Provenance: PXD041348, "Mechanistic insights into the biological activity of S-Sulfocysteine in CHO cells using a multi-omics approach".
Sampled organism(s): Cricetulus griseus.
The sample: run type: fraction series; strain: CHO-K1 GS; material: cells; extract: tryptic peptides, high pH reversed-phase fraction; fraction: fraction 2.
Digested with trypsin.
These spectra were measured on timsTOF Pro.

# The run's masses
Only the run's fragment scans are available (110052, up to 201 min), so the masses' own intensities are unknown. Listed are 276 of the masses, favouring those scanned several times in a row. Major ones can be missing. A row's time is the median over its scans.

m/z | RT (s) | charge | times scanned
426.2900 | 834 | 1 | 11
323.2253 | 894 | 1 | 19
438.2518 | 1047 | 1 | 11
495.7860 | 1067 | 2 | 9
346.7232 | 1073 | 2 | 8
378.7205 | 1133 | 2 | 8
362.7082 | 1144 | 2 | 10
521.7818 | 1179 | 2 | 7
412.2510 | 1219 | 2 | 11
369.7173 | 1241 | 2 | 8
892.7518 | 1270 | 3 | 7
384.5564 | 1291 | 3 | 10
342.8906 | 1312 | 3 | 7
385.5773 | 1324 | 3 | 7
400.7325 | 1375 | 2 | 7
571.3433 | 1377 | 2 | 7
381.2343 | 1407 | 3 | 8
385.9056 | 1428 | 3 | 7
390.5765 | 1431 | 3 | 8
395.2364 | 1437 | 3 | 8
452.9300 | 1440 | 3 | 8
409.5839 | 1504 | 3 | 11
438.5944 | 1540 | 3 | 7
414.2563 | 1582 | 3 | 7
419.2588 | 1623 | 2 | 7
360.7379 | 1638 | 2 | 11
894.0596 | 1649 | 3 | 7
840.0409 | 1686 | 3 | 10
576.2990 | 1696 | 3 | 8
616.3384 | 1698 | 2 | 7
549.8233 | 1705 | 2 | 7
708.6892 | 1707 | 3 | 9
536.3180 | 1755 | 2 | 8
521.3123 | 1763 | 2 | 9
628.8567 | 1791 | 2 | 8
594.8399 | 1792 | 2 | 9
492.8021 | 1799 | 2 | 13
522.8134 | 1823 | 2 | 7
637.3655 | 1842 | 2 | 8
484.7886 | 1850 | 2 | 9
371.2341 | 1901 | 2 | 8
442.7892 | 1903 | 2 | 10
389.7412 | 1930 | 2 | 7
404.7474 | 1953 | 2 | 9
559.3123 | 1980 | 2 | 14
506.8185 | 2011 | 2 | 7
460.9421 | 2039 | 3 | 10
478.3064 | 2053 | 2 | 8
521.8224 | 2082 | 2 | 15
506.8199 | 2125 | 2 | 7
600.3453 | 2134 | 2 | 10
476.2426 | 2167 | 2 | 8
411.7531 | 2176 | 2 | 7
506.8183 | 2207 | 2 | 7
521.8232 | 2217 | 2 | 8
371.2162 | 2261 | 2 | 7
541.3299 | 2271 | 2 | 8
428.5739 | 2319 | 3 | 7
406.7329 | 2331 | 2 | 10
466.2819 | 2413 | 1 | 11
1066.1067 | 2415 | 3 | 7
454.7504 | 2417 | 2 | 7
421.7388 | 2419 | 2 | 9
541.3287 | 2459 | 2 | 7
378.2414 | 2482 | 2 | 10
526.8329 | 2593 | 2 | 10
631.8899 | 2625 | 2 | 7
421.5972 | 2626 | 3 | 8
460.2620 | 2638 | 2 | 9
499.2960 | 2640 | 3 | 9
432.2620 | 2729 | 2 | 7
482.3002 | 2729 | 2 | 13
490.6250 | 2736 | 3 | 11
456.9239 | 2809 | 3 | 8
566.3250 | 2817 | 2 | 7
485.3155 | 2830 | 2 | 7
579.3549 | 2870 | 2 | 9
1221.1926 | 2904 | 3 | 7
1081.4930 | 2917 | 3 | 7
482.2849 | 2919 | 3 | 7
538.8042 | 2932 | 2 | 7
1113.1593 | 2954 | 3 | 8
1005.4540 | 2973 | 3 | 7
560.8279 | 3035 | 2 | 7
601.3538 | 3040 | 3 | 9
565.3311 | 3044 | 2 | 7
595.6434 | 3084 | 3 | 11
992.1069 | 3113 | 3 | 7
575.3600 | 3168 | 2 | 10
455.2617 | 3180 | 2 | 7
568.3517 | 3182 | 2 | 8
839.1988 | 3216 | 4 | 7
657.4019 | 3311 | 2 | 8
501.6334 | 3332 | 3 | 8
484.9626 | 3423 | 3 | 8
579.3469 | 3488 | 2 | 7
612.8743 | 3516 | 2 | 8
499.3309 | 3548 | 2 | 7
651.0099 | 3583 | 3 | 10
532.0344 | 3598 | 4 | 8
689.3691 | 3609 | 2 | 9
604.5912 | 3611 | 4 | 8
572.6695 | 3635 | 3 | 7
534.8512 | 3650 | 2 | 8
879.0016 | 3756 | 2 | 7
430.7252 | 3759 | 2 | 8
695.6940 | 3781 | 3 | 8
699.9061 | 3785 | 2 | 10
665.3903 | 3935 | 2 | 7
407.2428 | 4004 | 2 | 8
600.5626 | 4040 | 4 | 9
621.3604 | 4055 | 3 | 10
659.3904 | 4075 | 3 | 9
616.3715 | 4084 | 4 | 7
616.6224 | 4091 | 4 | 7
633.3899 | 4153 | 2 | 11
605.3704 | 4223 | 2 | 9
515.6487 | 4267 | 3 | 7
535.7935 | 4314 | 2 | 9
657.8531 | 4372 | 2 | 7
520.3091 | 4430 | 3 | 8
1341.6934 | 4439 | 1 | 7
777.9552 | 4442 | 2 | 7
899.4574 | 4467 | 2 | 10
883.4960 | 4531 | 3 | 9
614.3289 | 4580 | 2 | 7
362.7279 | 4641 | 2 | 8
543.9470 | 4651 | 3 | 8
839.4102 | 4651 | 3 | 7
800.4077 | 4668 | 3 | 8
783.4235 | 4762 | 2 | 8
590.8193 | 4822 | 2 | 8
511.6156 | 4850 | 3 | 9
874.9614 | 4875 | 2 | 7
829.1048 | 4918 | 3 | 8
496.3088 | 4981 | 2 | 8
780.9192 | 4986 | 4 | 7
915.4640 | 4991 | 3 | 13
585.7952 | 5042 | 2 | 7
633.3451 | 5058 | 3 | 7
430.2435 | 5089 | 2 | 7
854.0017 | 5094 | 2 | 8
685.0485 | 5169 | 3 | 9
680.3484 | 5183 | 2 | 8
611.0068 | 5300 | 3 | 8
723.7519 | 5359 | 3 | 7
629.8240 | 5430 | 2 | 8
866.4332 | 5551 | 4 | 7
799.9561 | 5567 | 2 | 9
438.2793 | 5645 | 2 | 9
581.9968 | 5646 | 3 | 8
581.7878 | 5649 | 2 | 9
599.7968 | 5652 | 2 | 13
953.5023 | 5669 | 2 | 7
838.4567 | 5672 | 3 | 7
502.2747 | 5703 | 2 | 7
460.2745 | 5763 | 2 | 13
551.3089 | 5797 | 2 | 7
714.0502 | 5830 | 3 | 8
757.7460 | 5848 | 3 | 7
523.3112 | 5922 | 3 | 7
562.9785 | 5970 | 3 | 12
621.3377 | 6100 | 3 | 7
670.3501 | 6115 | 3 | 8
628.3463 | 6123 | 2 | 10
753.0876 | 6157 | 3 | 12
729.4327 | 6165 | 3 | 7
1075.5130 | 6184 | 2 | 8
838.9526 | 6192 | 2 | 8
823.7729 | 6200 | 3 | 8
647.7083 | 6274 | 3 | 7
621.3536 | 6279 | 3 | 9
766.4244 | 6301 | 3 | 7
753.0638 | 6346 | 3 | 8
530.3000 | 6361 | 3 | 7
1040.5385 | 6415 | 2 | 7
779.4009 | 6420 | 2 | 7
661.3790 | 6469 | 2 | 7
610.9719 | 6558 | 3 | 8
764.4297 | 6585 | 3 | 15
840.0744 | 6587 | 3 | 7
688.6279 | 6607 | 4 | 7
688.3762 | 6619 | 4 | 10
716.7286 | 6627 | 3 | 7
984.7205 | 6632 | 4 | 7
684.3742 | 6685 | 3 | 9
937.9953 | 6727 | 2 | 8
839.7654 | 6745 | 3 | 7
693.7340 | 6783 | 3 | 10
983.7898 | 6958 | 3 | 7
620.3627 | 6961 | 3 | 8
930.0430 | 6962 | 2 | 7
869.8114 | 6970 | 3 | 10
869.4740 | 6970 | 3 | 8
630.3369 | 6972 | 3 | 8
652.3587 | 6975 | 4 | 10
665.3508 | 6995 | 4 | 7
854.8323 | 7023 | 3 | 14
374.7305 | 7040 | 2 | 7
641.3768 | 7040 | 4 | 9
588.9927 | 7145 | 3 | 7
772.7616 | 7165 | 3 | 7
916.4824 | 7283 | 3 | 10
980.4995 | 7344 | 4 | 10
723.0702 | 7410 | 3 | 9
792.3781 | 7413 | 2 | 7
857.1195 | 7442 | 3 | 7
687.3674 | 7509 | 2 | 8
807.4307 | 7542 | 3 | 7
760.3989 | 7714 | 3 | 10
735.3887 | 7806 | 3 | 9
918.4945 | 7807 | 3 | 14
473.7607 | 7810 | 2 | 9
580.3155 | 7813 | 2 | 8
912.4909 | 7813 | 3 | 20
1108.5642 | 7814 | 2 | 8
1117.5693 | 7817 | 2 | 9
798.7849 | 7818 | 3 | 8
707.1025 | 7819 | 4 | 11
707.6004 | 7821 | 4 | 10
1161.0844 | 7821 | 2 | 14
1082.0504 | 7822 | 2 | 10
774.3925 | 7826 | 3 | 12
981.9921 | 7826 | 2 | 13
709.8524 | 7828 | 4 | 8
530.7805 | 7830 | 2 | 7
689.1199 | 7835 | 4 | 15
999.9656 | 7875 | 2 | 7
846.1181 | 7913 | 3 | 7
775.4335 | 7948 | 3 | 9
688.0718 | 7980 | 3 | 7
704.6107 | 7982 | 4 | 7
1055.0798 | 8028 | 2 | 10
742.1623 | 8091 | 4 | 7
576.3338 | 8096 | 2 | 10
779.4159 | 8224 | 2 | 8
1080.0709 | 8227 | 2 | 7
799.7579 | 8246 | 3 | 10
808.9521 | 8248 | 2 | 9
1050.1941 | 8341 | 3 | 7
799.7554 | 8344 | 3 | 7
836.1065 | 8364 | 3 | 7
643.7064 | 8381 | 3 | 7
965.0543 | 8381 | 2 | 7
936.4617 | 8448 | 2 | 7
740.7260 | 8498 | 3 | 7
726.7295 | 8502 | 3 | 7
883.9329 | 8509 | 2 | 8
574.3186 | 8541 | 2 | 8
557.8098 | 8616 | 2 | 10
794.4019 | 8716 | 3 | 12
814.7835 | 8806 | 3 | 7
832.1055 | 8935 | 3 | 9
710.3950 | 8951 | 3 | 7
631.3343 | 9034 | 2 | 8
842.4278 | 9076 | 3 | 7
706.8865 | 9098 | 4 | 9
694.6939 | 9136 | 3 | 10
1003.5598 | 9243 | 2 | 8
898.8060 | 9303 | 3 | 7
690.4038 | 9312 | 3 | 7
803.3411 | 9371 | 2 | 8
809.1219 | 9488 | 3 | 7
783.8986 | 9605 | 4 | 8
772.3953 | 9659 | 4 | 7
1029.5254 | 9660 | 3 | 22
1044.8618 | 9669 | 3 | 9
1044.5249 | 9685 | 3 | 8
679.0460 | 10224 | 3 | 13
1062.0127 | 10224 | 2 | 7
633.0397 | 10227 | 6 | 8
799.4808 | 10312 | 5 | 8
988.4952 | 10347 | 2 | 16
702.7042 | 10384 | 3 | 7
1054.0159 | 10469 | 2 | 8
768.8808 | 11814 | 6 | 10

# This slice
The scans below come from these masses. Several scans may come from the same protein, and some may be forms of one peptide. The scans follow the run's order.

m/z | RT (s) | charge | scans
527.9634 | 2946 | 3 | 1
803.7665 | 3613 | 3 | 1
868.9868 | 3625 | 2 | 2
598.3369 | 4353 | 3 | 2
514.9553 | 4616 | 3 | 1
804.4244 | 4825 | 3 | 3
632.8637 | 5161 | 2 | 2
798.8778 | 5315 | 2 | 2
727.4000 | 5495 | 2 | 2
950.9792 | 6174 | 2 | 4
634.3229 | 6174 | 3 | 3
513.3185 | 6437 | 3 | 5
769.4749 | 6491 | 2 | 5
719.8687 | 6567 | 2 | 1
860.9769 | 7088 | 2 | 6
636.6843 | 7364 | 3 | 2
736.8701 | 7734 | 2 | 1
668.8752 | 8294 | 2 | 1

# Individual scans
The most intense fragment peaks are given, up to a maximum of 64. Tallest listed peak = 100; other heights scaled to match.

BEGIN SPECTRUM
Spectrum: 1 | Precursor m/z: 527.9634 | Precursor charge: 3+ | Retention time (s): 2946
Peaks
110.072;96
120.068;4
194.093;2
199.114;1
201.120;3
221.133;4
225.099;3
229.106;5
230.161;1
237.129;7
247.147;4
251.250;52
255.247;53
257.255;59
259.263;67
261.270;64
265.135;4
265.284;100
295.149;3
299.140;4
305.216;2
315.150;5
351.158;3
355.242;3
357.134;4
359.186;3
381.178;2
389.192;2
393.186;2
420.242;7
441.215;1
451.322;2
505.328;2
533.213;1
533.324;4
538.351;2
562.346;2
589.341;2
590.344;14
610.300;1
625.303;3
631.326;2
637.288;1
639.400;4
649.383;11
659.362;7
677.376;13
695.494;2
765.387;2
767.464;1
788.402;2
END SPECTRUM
Marked peaks: 110.072 (imm(H)) | 305.216 (cleaved tag) | 420.242 (b1) | 451.322 (y1) | 505.328 (a2) | 533.324 (b2) | 538.351 (y2) | 562.346 (a3) | 590.344 (b3) | 639.400 (y3) | 649.383 (a4) | 659.362 (b4-H2O) | 677.376 (b4)
Leading candidate: (+304.21)-DLGSHETSK(+304.21)
Conf.: 99%

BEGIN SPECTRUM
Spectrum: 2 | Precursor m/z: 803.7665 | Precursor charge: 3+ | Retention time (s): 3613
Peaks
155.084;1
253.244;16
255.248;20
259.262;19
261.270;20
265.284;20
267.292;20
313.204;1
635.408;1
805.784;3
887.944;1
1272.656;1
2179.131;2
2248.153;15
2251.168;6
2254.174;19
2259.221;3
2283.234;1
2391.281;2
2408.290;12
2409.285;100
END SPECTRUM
Marked peaks: 635.408 (y3) | 887.944 (b16++) | 1272.656 (b10) | 2409.285 (p)
Leading candidate: (+304.21)-GEAAAERPGESAVASSPSK(+304.21)
Conf.: 60%

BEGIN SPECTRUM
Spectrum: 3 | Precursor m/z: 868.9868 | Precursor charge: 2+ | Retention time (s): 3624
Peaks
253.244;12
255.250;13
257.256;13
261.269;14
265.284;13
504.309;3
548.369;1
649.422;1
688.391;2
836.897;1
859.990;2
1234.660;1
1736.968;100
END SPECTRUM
Marked peaks: 504.309 (b3) | 548.369 (y2) | 649.422 (y3) | 688.391 (b5) | 859.990 (p-H2O++) | 1736.968 (p)
Leading candidate: (+304.21)-GAAPSPSSETPK(+304.21)
Conf.: 90%

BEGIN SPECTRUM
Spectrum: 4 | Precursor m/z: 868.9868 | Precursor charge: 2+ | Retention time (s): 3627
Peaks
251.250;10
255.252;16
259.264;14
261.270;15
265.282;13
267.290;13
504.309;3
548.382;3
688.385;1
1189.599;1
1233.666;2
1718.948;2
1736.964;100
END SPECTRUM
Same precursor as scan 3 and at about the same time. Recurring here: that scan's b3, b5 and y2.
Marked peaks: 504.309 (b3) | 548.382 (y2) | 688.385 (b5) | 1189.599 (b10) | 1233.666 (y9) | 1736.964 (p)
Leading candidate: (+304.21)-GAAPSPSSETPK(+304.21)
Conf.: 90%

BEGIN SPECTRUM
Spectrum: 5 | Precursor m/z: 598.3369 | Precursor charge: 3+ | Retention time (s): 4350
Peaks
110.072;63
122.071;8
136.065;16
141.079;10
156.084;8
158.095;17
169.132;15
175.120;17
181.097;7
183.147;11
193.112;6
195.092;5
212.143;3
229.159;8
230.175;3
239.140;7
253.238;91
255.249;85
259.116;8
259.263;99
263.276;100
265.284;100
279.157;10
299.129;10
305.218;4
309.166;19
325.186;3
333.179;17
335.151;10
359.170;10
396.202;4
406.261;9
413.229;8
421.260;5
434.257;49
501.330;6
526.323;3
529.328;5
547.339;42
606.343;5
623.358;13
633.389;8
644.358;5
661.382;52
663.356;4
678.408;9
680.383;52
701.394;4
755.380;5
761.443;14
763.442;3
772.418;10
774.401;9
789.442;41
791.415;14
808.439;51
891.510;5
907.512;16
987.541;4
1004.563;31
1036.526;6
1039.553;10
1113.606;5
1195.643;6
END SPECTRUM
Marked peaks: 110.072 (imm(H)) | 158.095 (y1-NH3) | 175.120 (y1) | 325.186 (internal QPV) | 396.202 (y3-NH3) | 406.261 (a1) | 413.229 (y3) | 434.257 (b1) | 529.328 (b2-H2O) | 547.339 (b2) | 606.343 (y5-NH3) | 623.358 (y5) | 633.389 (a3) | 644.358 (b3-NH3) | 661.382 (b3) | 663.356 (y6-NH3) | 680.383 (y6) | 761.443 (a4) | 772.418 (b4-NH3) | 789.442 (b4) | 791.415 (y7-NH3) | 808.439 (y7) | 907.512 (y8) | 987.541 (y9-NH3) | 1004.563 (y9) | 1113.606 (b7)
Leading candidate: (+304.21)-ELNQPVQGPLTHR
Conf.: 99%

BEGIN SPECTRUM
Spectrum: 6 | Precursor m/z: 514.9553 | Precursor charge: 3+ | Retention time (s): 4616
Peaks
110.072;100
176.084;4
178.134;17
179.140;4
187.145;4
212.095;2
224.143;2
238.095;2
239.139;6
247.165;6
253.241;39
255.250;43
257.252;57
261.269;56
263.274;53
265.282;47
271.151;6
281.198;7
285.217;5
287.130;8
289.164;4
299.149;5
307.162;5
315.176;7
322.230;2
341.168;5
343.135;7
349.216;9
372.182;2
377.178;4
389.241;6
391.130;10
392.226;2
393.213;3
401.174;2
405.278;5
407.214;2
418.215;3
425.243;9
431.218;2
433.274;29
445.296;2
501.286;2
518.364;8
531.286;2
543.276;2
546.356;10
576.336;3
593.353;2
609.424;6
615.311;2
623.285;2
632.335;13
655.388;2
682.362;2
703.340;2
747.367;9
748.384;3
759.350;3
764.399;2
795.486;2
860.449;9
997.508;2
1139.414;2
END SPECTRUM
Marked peaks: 110.072 (imm(H)) | 271.151 (y2-H2O) | 289.164 (y2) | 401.174 (y3-NH3) | 405.278 (a1) | 433.274 (b1) | 518.364 (a2) | 531.286 (y4) | 546.356 (b2) | 615.311 (y5-NH3) | 632.335 (y5) | 747.367 (y6) | 860.449 (y7) | 997.508 (y8)
Leading candidate: (+304.21)-QLHIDTLENR
Conf.: 99%

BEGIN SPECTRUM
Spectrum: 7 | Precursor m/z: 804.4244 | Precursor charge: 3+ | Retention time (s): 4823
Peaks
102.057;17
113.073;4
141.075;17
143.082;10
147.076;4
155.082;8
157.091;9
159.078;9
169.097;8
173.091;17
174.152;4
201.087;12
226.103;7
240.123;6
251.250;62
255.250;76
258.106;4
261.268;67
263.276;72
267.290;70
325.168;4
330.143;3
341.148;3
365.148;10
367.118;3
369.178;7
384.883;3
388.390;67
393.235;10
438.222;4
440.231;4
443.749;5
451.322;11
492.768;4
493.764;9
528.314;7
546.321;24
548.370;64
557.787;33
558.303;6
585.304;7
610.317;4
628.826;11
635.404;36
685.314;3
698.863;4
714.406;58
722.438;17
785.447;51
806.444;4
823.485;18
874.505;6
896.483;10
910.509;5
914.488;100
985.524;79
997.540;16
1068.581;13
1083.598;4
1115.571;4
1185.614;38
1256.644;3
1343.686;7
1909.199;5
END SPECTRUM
Marked peaks: 143.082 (internal AA) | 159.078 (internal AS) | 169.097 (internal PA) | 173.091 (internal AE-CO) | 201.087 (internal AE) | 369.178 (internal PAAE) | 451.322 (y1) | 528.314 (b3-H2O) | 546.321 (b3) | 548.370 (y2) | 635.404 (y3) | 714.406 (b5) | 722.438 (y4) | 785.447 (b6) | 806.444 (y5-NH3) | 823.485 (y5) | 896.483 (b7-H2O) | 910.509 (y6) | 914.488 (b7) | 985.524 (b8) | 997.540 (y7) | 1068.581 (y8) | 1185.614 (b10) | 1256.644 (b11) | 1343.686 (b12)
Leading candidate: (+304.21)-PGSPAAEAEAASASSTSSPK(+304.21)
Conf.: 99%

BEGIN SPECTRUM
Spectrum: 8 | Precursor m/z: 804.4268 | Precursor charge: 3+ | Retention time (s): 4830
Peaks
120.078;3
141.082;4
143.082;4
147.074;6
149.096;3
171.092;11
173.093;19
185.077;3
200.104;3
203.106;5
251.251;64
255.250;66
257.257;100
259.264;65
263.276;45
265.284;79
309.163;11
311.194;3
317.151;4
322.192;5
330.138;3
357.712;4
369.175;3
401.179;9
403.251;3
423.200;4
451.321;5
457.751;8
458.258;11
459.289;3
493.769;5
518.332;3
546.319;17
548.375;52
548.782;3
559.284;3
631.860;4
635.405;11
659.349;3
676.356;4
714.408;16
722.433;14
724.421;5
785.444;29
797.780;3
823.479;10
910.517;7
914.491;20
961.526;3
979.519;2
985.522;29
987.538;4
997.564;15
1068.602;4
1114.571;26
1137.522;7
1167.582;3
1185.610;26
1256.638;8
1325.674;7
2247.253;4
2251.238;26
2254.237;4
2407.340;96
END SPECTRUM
The same precursor as scan 7 and at about the same time. The peaks in common include scan 7's b11, y1, y2, y3, y4, y5, y6 and y8.
Marked peaks: 369.175 (internal PAAE) | 451.321 (y1) | 459.289 (b2) | 518.332 (a3) | 546.319 (b3) | 548.375 (y2) | 635.405 (y3) | 714.408 (b5) | 722.433 (y4) | 785.444 (b6) | 823.479 (y5) | 910.517 (y6) | 914.491 (b7) | 979.519 (y7-H2O) | 985.522 (b8) | 997.564 (y7) | 1068.602 (y8) | 1114.571 (b9) | 1167.582 (b10-H2O) | 1185.610 (b10) | 1256.638 (b11) | 1325.674 (b12-H2O)
Leading candidate: (+304.21)-PGSPAAEAEAASASSTSSPK(+304.21)
Conf.: 99%

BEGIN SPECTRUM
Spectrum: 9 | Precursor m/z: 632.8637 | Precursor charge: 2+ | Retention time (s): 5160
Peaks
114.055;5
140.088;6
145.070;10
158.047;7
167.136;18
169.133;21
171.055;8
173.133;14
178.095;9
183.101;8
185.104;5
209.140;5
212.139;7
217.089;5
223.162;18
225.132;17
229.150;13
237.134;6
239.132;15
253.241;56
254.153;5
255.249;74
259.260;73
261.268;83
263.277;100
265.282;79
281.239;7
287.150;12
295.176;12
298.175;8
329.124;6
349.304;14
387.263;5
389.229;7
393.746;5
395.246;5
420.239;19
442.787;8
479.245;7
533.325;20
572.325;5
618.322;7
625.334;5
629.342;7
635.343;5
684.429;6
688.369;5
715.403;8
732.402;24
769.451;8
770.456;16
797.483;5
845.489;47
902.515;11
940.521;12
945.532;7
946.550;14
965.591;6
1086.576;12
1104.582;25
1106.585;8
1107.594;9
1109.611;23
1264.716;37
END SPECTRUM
Marked peaks: 393.746 (b4++) | 420.239 (b1) | 479.245 (y4) | 533.325 (b2) | 618.322 (y5-NH3) | 635.343 (y5) | 732.402 (y6) | 769.451 (b4-NH3) | 845.489 (y7) | 965.591 (b6-NH3) | 1264.716 (p)
Leading candidate: (+304.21)-DIPRPVTY
Conf.: 50%

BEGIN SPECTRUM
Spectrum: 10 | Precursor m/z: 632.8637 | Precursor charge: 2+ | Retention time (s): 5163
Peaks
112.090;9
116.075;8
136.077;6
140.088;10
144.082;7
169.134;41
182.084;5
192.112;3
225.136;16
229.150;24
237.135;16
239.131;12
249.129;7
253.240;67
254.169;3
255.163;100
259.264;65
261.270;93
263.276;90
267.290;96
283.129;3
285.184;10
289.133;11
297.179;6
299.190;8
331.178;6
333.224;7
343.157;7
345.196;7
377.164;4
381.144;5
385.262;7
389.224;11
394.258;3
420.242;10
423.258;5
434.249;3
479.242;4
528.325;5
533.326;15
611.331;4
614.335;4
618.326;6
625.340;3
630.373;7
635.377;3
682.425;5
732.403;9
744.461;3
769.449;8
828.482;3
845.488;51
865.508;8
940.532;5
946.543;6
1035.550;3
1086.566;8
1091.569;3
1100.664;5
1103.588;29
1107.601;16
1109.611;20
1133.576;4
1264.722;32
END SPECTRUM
Marked peaks: 136.077 (imm(Y)) | 182.084 (y1) | 283.129 (y2) | 420.242 (b1) | 533.326 (b2) | 618.326 (y5-NH3) | 630.373 (b3) | 732.403 (y6) | 769.449 (b4-NH3) | 845.488 (y7) | 1264.722 (p)
Leading candidate: (+304.21)-DIPRPVTY
Conf.: 60%

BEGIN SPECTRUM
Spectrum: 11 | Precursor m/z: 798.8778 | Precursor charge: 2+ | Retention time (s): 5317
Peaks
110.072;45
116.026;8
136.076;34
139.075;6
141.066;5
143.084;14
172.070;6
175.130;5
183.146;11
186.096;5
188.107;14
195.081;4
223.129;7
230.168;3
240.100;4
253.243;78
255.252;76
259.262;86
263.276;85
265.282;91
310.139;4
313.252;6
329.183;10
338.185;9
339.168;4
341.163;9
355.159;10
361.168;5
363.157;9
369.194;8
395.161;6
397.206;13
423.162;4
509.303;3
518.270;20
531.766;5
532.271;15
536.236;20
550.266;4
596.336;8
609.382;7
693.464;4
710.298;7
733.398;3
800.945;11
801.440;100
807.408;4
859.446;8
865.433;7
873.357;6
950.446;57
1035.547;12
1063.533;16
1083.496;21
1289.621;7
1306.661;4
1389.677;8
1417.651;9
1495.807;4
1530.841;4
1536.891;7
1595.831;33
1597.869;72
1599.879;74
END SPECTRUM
Marked peaks: 136.076 (imm(Y)) | 188.107 (a2) | 329.183 (b3) | 338.185 (y2) | 550.266 (y4) | 710.298 (y5) | 873.357 (y6) | 1083.496 (y8)
Leading candidate: NTLANPLYC(+57.02)PDYR
Conf.: 50%

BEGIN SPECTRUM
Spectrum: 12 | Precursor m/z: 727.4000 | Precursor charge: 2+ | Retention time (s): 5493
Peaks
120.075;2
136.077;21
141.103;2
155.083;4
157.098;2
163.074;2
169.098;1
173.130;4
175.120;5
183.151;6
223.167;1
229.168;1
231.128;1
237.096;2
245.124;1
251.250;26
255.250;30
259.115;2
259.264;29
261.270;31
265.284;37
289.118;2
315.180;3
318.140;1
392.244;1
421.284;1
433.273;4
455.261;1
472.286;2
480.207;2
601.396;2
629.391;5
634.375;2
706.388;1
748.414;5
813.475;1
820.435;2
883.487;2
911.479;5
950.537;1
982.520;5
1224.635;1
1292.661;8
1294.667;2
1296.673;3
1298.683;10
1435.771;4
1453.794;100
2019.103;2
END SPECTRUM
Marked peaks: 136.077 (imm(Y)) | 175.120 (y1) | 245.124 (y2-NH3) | 392.244 (b1) | 455.261 (y4-NH3) | 472.286 (y4) | 634.375 (b3) | 706.388 (y6) | 748.414 (b4) | 820.435 (y7) | 883.487 (a5) | 911.479 (b5) | 982.520 (b6) | 1453.794 (p)
Leading candidate: (+304.21)-SLENYAPLSR
Conf.: 90%

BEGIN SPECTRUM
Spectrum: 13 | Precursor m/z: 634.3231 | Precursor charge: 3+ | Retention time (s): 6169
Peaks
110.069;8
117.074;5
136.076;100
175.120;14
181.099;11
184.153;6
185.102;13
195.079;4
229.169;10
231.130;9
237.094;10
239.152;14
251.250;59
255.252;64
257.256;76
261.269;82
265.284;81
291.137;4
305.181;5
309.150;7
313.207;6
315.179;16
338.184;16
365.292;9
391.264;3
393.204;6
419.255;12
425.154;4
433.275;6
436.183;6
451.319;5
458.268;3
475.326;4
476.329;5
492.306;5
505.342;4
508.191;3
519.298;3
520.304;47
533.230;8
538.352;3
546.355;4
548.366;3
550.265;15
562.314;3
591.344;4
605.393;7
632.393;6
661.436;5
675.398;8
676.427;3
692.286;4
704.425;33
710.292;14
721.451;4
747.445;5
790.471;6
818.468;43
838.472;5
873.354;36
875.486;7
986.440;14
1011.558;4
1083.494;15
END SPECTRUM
Marked peaks: 136.076 (imm(Y)) | 175.120 (y1) | 338.184 (y2) | 391.264 (a1) | 419.255 (b1) | 436.183 (y3-NH3) | 492.306 (a2) | 520.304 (b2) | 533.230 (y4-NH3) | 550.265 (y4) | 605.393 (a3) | 676.427 (a4) | 692.286 (y5-H2O) | 704.425 (b4) | 710.292 (y5) | 790.471 (a5) | 818.468 (b5) | 873.354 (y6) | 986.440 (y7) | 1083.494 (y8)
Leading candidate: (+304.21)-NTLANPLYC(+57.02)PDYR
Conf.: 99%

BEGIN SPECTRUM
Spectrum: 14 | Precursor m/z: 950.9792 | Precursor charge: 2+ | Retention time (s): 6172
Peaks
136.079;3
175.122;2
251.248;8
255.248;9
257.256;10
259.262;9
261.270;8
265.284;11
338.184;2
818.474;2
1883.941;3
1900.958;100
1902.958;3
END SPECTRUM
The same neutral mass as scan 13, at another charge and at about the same time. Recurring here: that scan's b5, y1 and y2.
Marked peaks: 175.122 (y1) | 338.184 (y2) | 818.474 (b5) | 1900.958 (p)
Leading candidate: (+304.21)-NTLANPLYC(+57.02)PDYR
Conf.: 90%

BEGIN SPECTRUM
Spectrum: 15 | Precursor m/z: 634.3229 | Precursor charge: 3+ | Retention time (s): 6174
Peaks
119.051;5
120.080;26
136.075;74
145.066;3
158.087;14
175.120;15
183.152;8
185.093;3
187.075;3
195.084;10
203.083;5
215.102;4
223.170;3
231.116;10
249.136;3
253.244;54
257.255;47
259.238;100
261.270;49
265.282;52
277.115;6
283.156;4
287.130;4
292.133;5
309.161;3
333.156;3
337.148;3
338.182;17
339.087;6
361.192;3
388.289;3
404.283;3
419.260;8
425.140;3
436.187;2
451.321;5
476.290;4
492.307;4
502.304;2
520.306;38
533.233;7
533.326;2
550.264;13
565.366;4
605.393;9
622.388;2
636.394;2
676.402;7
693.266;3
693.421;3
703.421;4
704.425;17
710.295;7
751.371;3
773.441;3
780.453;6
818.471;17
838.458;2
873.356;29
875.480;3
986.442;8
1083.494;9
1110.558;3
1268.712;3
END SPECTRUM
Same precursor as scan 13 and at about the same time. Shared peaks include scan 13's b5, y1, y2, y4, y5, y6, y7 and y8.
Marked peaks: 136.075 (imm(Y)) | 175.120 (y1) | 338.182 (y2) | 419.260 (b1) | 436.187 (y3-NH3) | 492.307 (a2) | 520.306 (b2) | 533.233 (y4-NH3) | 550.264 (y4) | 605.393 (a3) | 693.266 (y5-NH3) | 704.425 (b4) | 710.295 (y5) | 818.471 (b5) | 873.356 (y6) | 986.442 (y7) | 1083.494 (y8)
Leading candidate: (+304.21)-NTLANPLYC(+57.02)PDYR
Conf.: 99%

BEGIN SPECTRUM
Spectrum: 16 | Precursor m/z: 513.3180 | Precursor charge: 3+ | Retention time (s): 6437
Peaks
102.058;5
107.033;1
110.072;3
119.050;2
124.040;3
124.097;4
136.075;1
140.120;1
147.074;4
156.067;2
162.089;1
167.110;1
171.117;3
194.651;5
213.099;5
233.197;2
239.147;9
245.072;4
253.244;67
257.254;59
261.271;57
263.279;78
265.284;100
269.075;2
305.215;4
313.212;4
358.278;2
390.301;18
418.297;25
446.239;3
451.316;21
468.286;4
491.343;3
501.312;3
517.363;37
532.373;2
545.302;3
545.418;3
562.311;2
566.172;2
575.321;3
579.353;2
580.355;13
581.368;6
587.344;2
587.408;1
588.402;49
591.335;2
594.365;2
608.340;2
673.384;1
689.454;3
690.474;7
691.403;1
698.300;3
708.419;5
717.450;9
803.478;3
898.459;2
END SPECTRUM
Marked peaks: 305.215 (cleaved tag) | 390.301 (a1) | 418.297 (b1) | 451.316 (y1) | 517.363 (b2) | 580.355 (y2) | 588.402 (b3) | 689.454 (a4) | 691.403 (y3-NH3) | 708.419 (y3) | 717.450 (b4)
Leading candidate: (+304.21)-IVAELQEK(+304.21)
Conf.: 95%

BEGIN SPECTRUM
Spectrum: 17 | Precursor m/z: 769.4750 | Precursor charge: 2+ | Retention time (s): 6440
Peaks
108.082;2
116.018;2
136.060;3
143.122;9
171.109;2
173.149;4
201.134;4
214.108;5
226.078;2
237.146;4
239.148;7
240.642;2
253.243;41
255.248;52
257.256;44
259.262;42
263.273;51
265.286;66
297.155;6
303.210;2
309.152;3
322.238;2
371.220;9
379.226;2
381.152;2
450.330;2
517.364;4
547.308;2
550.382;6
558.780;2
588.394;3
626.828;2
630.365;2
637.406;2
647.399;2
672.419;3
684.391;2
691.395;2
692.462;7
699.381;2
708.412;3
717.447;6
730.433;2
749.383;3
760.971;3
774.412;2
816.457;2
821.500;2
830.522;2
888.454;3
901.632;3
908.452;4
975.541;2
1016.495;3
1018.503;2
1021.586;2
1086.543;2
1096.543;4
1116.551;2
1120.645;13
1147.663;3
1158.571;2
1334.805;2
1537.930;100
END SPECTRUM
The same neutral mass as scan 16, at another charge and at about the same time. Shared peaks include scan 16's b2, b3, b4 and y3.
Marked peaks: 517.364 (b2) | 588.394 (b3) | 691.395 (y3-NH3) | 708.412 (y3) | 717.447 (b4) | 760.971 (p-NH3++) | 821.500 (y4) | 830.522 (b5) | 1021.586 (y6) | 1120.645 (y7) | 1537.930 (p)
Leading candidate: (+304.21)-IVAELQEK(+304.21)
Conf.: 85%

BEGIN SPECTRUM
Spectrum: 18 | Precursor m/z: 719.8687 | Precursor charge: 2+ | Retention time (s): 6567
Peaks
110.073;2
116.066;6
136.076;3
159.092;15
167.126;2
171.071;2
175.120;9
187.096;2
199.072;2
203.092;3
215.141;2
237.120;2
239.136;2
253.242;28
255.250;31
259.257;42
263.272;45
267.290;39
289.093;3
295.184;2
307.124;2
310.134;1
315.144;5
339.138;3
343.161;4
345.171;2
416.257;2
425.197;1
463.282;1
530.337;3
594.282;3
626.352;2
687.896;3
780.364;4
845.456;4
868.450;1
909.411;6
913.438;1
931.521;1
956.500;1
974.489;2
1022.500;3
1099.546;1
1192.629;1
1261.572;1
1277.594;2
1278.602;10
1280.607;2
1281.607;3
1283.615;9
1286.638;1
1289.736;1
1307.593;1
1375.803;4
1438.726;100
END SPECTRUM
Marked peaks: 159.092 (imm(W)) | 175.120 (y1) | 530.337 (y4) | 594.282 (b2) | 780.364 (b3) | 845.456 (y6) | 909.411 (b4) | 956.500 (y7-H2O) | 974.489 (y7) | 1022.500 (b5)
Leading candidate: (+304.21)-C(+57.02)EWELLER
Conf.: 90%

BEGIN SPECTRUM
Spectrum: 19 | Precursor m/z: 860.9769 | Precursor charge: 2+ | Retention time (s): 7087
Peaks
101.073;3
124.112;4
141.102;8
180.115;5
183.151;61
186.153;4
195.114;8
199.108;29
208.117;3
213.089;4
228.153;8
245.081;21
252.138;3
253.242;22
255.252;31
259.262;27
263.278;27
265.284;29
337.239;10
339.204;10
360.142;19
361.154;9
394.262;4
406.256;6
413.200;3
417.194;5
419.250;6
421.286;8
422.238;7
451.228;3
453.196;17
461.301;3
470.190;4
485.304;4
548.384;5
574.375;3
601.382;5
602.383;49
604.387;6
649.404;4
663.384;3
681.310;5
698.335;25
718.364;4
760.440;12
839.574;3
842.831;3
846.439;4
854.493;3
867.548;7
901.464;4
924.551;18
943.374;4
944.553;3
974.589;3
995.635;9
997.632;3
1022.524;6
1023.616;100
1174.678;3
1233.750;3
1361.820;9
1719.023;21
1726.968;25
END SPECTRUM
Marked peaks: 245.081 (y2-H2O) | 339.204 (internal PLQ) | 360.142 (y3) | 406.256 (b1) | 422.238 (internal PPAGV) | 470.190 (y4-H2O) | 485.304 (b2-H2O) | 602.383 (b3) | 681.310 (y6-NH3) | 698.335 (y6) | 924.551 (b7) | 1022.524 (y10) | 1023.616 (b8) | 1233.750 (b10) | 1361.820 (b11)
Leading candidate: (+304.21)-TPVPPAGVPLQPED
Conf.: 99%

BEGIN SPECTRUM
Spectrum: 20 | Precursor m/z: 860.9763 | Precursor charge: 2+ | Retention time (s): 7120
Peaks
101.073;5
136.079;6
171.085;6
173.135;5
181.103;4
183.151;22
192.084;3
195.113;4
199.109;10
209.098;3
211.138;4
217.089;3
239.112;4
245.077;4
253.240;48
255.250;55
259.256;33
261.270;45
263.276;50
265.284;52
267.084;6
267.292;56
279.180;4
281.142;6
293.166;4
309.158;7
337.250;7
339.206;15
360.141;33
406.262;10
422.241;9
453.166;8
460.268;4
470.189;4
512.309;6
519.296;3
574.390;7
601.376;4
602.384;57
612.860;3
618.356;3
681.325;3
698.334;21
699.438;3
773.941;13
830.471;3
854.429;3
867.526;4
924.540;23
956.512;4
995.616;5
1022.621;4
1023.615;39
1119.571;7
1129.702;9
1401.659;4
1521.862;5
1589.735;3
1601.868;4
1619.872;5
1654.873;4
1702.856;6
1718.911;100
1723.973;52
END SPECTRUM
Same precursor as scan 19. Shared peaks include scan 19's b1, b3, b7, b8, y3 and y6.
Marked peaks: 245.077 (y2-H2O) | 360.141 (y3) | 406.262 (b1) | 422.241 (internal PPAGV) | 470.189 (y4-H2O) | 519.296 (internal PVPPAG) | 574.390 (a3) | 602.384 (b3) | 698.334 (y6) | 699.438 (b4) | 854.429 (y8) | 867.526 (b6) | 924.540 (b7) | 995.616 (a8) | 1023.615 (b8) | 1119.571 (y11)
Leading candidate: (+304.21)-TPVPPAGVPLQPED
Conf.: 99%

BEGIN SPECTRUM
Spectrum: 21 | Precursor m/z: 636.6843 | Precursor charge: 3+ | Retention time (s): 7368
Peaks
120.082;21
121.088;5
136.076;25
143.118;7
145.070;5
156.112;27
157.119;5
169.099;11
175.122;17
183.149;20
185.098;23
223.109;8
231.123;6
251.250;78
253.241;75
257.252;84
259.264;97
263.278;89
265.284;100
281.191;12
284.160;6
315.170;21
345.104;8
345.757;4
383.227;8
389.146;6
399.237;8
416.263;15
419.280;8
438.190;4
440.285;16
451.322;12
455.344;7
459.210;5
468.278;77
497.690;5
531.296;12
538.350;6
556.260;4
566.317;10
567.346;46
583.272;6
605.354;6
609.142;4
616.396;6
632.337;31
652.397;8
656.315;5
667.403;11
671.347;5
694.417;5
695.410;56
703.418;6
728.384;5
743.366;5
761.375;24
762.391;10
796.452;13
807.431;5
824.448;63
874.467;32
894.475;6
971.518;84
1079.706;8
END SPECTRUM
Marked peaks: 136.076 (imm(Y)) | 175.122 (y1) | 399.237 (y4-NH3) | 416.263 (y4) | 440.285 (a1) | 459.210 (internal LETD) | 468.278 (b1) | 531.296 (y5) | 556.260 (internal PLETD) | 567.346 (b2) | 632.337 (y6) | 667.403 (a3) | 671.347 (y12++) | 695.410 (b3) | 743.366 (y7-H2O) | 761.375 (y7) | 796.452 (a4) | 807.431 (b4-NH3) | 824.448 (b4) | 874.467 (y8) | 971.518 (y9)
Leading candidate: (+304.21)-YVQELPLETDGALR
Conf.: 99%

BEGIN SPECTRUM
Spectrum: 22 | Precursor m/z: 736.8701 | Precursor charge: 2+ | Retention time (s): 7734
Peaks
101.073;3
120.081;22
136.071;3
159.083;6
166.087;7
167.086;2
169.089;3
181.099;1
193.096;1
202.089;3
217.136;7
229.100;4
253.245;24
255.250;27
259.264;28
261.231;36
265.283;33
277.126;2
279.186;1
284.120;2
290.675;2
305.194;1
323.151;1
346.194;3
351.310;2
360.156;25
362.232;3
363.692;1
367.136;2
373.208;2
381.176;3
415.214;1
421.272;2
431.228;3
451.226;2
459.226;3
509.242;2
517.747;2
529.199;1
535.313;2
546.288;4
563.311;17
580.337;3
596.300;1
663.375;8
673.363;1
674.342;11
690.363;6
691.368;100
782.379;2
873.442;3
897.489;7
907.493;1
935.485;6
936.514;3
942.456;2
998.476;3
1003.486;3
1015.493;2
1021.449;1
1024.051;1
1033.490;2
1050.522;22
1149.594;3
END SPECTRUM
Marked peaks: 120.081 (imm(F)) | 166.087 (y1) | 360.156 (internal PFD) | 362.232 (b1) | 421.272 (a2) | 459.226 (internal PFDV) | 535.313 (a3) | 546.288 (b3-NH3) | 563.311 (b3) | 663.375 (a4) | 673.363 (b4-H2O) | 674.342 (b4-NH3) | 691.368 (b4) | 782.379 (y7) | 907.493 (a6) | 935.485 (b6) | 1033.490 (b7-NH3) | 1050.522 (b7) | 1149.594 (b8)
Leading candidate: (+304.21)-GSNQPFDVSAF
Conf.: 99%

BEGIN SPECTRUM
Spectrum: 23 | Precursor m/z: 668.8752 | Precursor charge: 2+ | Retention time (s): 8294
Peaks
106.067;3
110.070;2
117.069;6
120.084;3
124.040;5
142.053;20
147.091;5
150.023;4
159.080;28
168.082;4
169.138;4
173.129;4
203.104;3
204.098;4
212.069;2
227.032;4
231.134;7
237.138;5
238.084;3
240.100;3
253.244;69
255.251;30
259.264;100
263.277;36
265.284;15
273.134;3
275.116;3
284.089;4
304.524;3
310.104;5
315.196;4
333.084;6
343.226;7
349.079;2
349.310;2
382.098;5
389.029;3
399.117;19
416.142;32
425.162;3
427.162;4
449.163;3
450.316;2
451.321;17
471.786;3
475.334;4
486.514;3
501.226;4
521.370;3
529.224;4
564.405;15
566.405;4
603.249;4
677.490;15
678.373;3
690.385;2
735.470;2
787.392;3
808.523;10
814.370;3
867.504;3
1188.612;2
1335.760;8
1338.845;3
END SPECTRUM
Marked peaks: no assignments
Leading candidate: not identified

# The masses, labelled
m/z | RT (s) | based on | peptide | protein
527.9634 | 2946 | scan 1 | (+304.21)-DLGSHETSK(+304.21) | von Willebrand factor A domain-containing protein 5A (A0A9J7FSJ4)
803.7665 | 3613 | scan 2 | (+304.21)-GEAAAERPGESAVASSPSK(+304.21) (uncertain) | Marcks, if the peptide is right
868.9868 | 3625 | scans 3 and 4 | (+304.21)-GAAPSPSSETPK(+304.21) | Marcks
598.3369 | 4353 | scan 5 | (+304.21)-ELNQPVQGPLTHR | von Willebrand factor A domain-containing protein 5A (A0A9J7FSJ4)
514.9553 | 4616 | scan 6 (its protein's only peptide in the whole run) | (+304.21)-QLHIDTLENR | Snx16 (rests on one peptide)
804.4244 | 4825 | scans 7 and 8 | (+304.21)-PGSPAAEAEAASASSTSSPK(+304.21) | Marcks
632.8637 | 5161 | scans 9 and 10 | (+304.21)-DIPRPVTY (uncertain) | von Willebrand factor A domain-containing protein 5A (A0A9J7FSJ4), if the peptide is right
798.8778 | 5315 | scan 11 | NTLANPLYC(+57.02)PDYR (only a guess) | Cytochrome b-c1 complex subunit 2, mitochondrial (G3IGA2), if the peptide is right
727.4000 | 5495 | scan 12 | (+304.21)-SLENYAPLSR | Cytochrome b-c1 complex subunit 2, mitochondrial (G3IGA2)
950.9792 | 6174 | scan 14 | (+304.21)-NTLANPLYC(+57.02)PDYR | Cytochrome b-c1 complex subunit 2, mitochondrial (G3IGA2)
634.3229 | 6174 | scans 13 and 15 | (+304.21)-NTLANPLYC(+57.02)PDYR | Cytochrome b-c1 complex subunit 2, mitochondrial (G3IGA2)
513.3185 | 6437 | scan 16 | (+304.21)-IVAELQEK(+304.21) | von Willebrand factor A domain-containing protein 5A (A0A9J7FSJ4)
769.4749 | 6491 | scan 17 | (+304.21)-IVAELQEK(+304.21) | von Willebrand factor A domain-containing protein 5A (A0A9J7FSJ4)
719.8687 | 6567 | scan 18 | (+304.21)-C(+57.02)EWELLER | von Willebrand factor A domain-containing protein 5A (A0A9J7FSJ4)
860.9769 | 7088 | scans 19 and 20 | (+304.21)-TPVPPAGVPLQPED | Cytochrome b-c1 complex subunit 2, mitochondrial (G3IGA2)
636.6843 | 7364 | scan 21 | (+304.21)-YVQELPLETDGALR | von Willebrand factor A domain-containing protein 5A (A0A9J7FSJ4)
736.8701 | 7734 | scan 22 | (+304.21)-GSNQPFDVSAF | Cytochrome b-c1 complex subunit 2, mitochondrial (G3IGA2)
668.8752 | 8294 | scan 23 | no label | -

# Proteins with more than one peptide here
- Scans 1, 5, 16, 17, 18 and 21: 5 peptides of von Willebrand factor A domain-containing protein 5A (LOC100763569, A0A9J7FSJ4). These scans cover residues 85-92, 141-154, 570-578, 606-618 and 755-762 of its 798 residues. Scans 9 and 10 may belong here too.
- Scans 3, 4, 7 and 8: 2 peptides of Myristoylated alanine-rich C-kinase substrate (Marcks, A0A3L7I4Q7). These scans cover residues 113-132 and 136-147 of its 320 residues. Scan 2 may belong here too.
- Scans 12, 13, 14, 15, 19, 20 and 22: 4 peptides of Cytochrome b-c1 complex subunit 2, mitochondrial (LOC100750822, G3IGA2). These scans cover residues 24-37, 51-60, 184-196 and 316-326 of its 453 residues. Scan 11 may belong here too.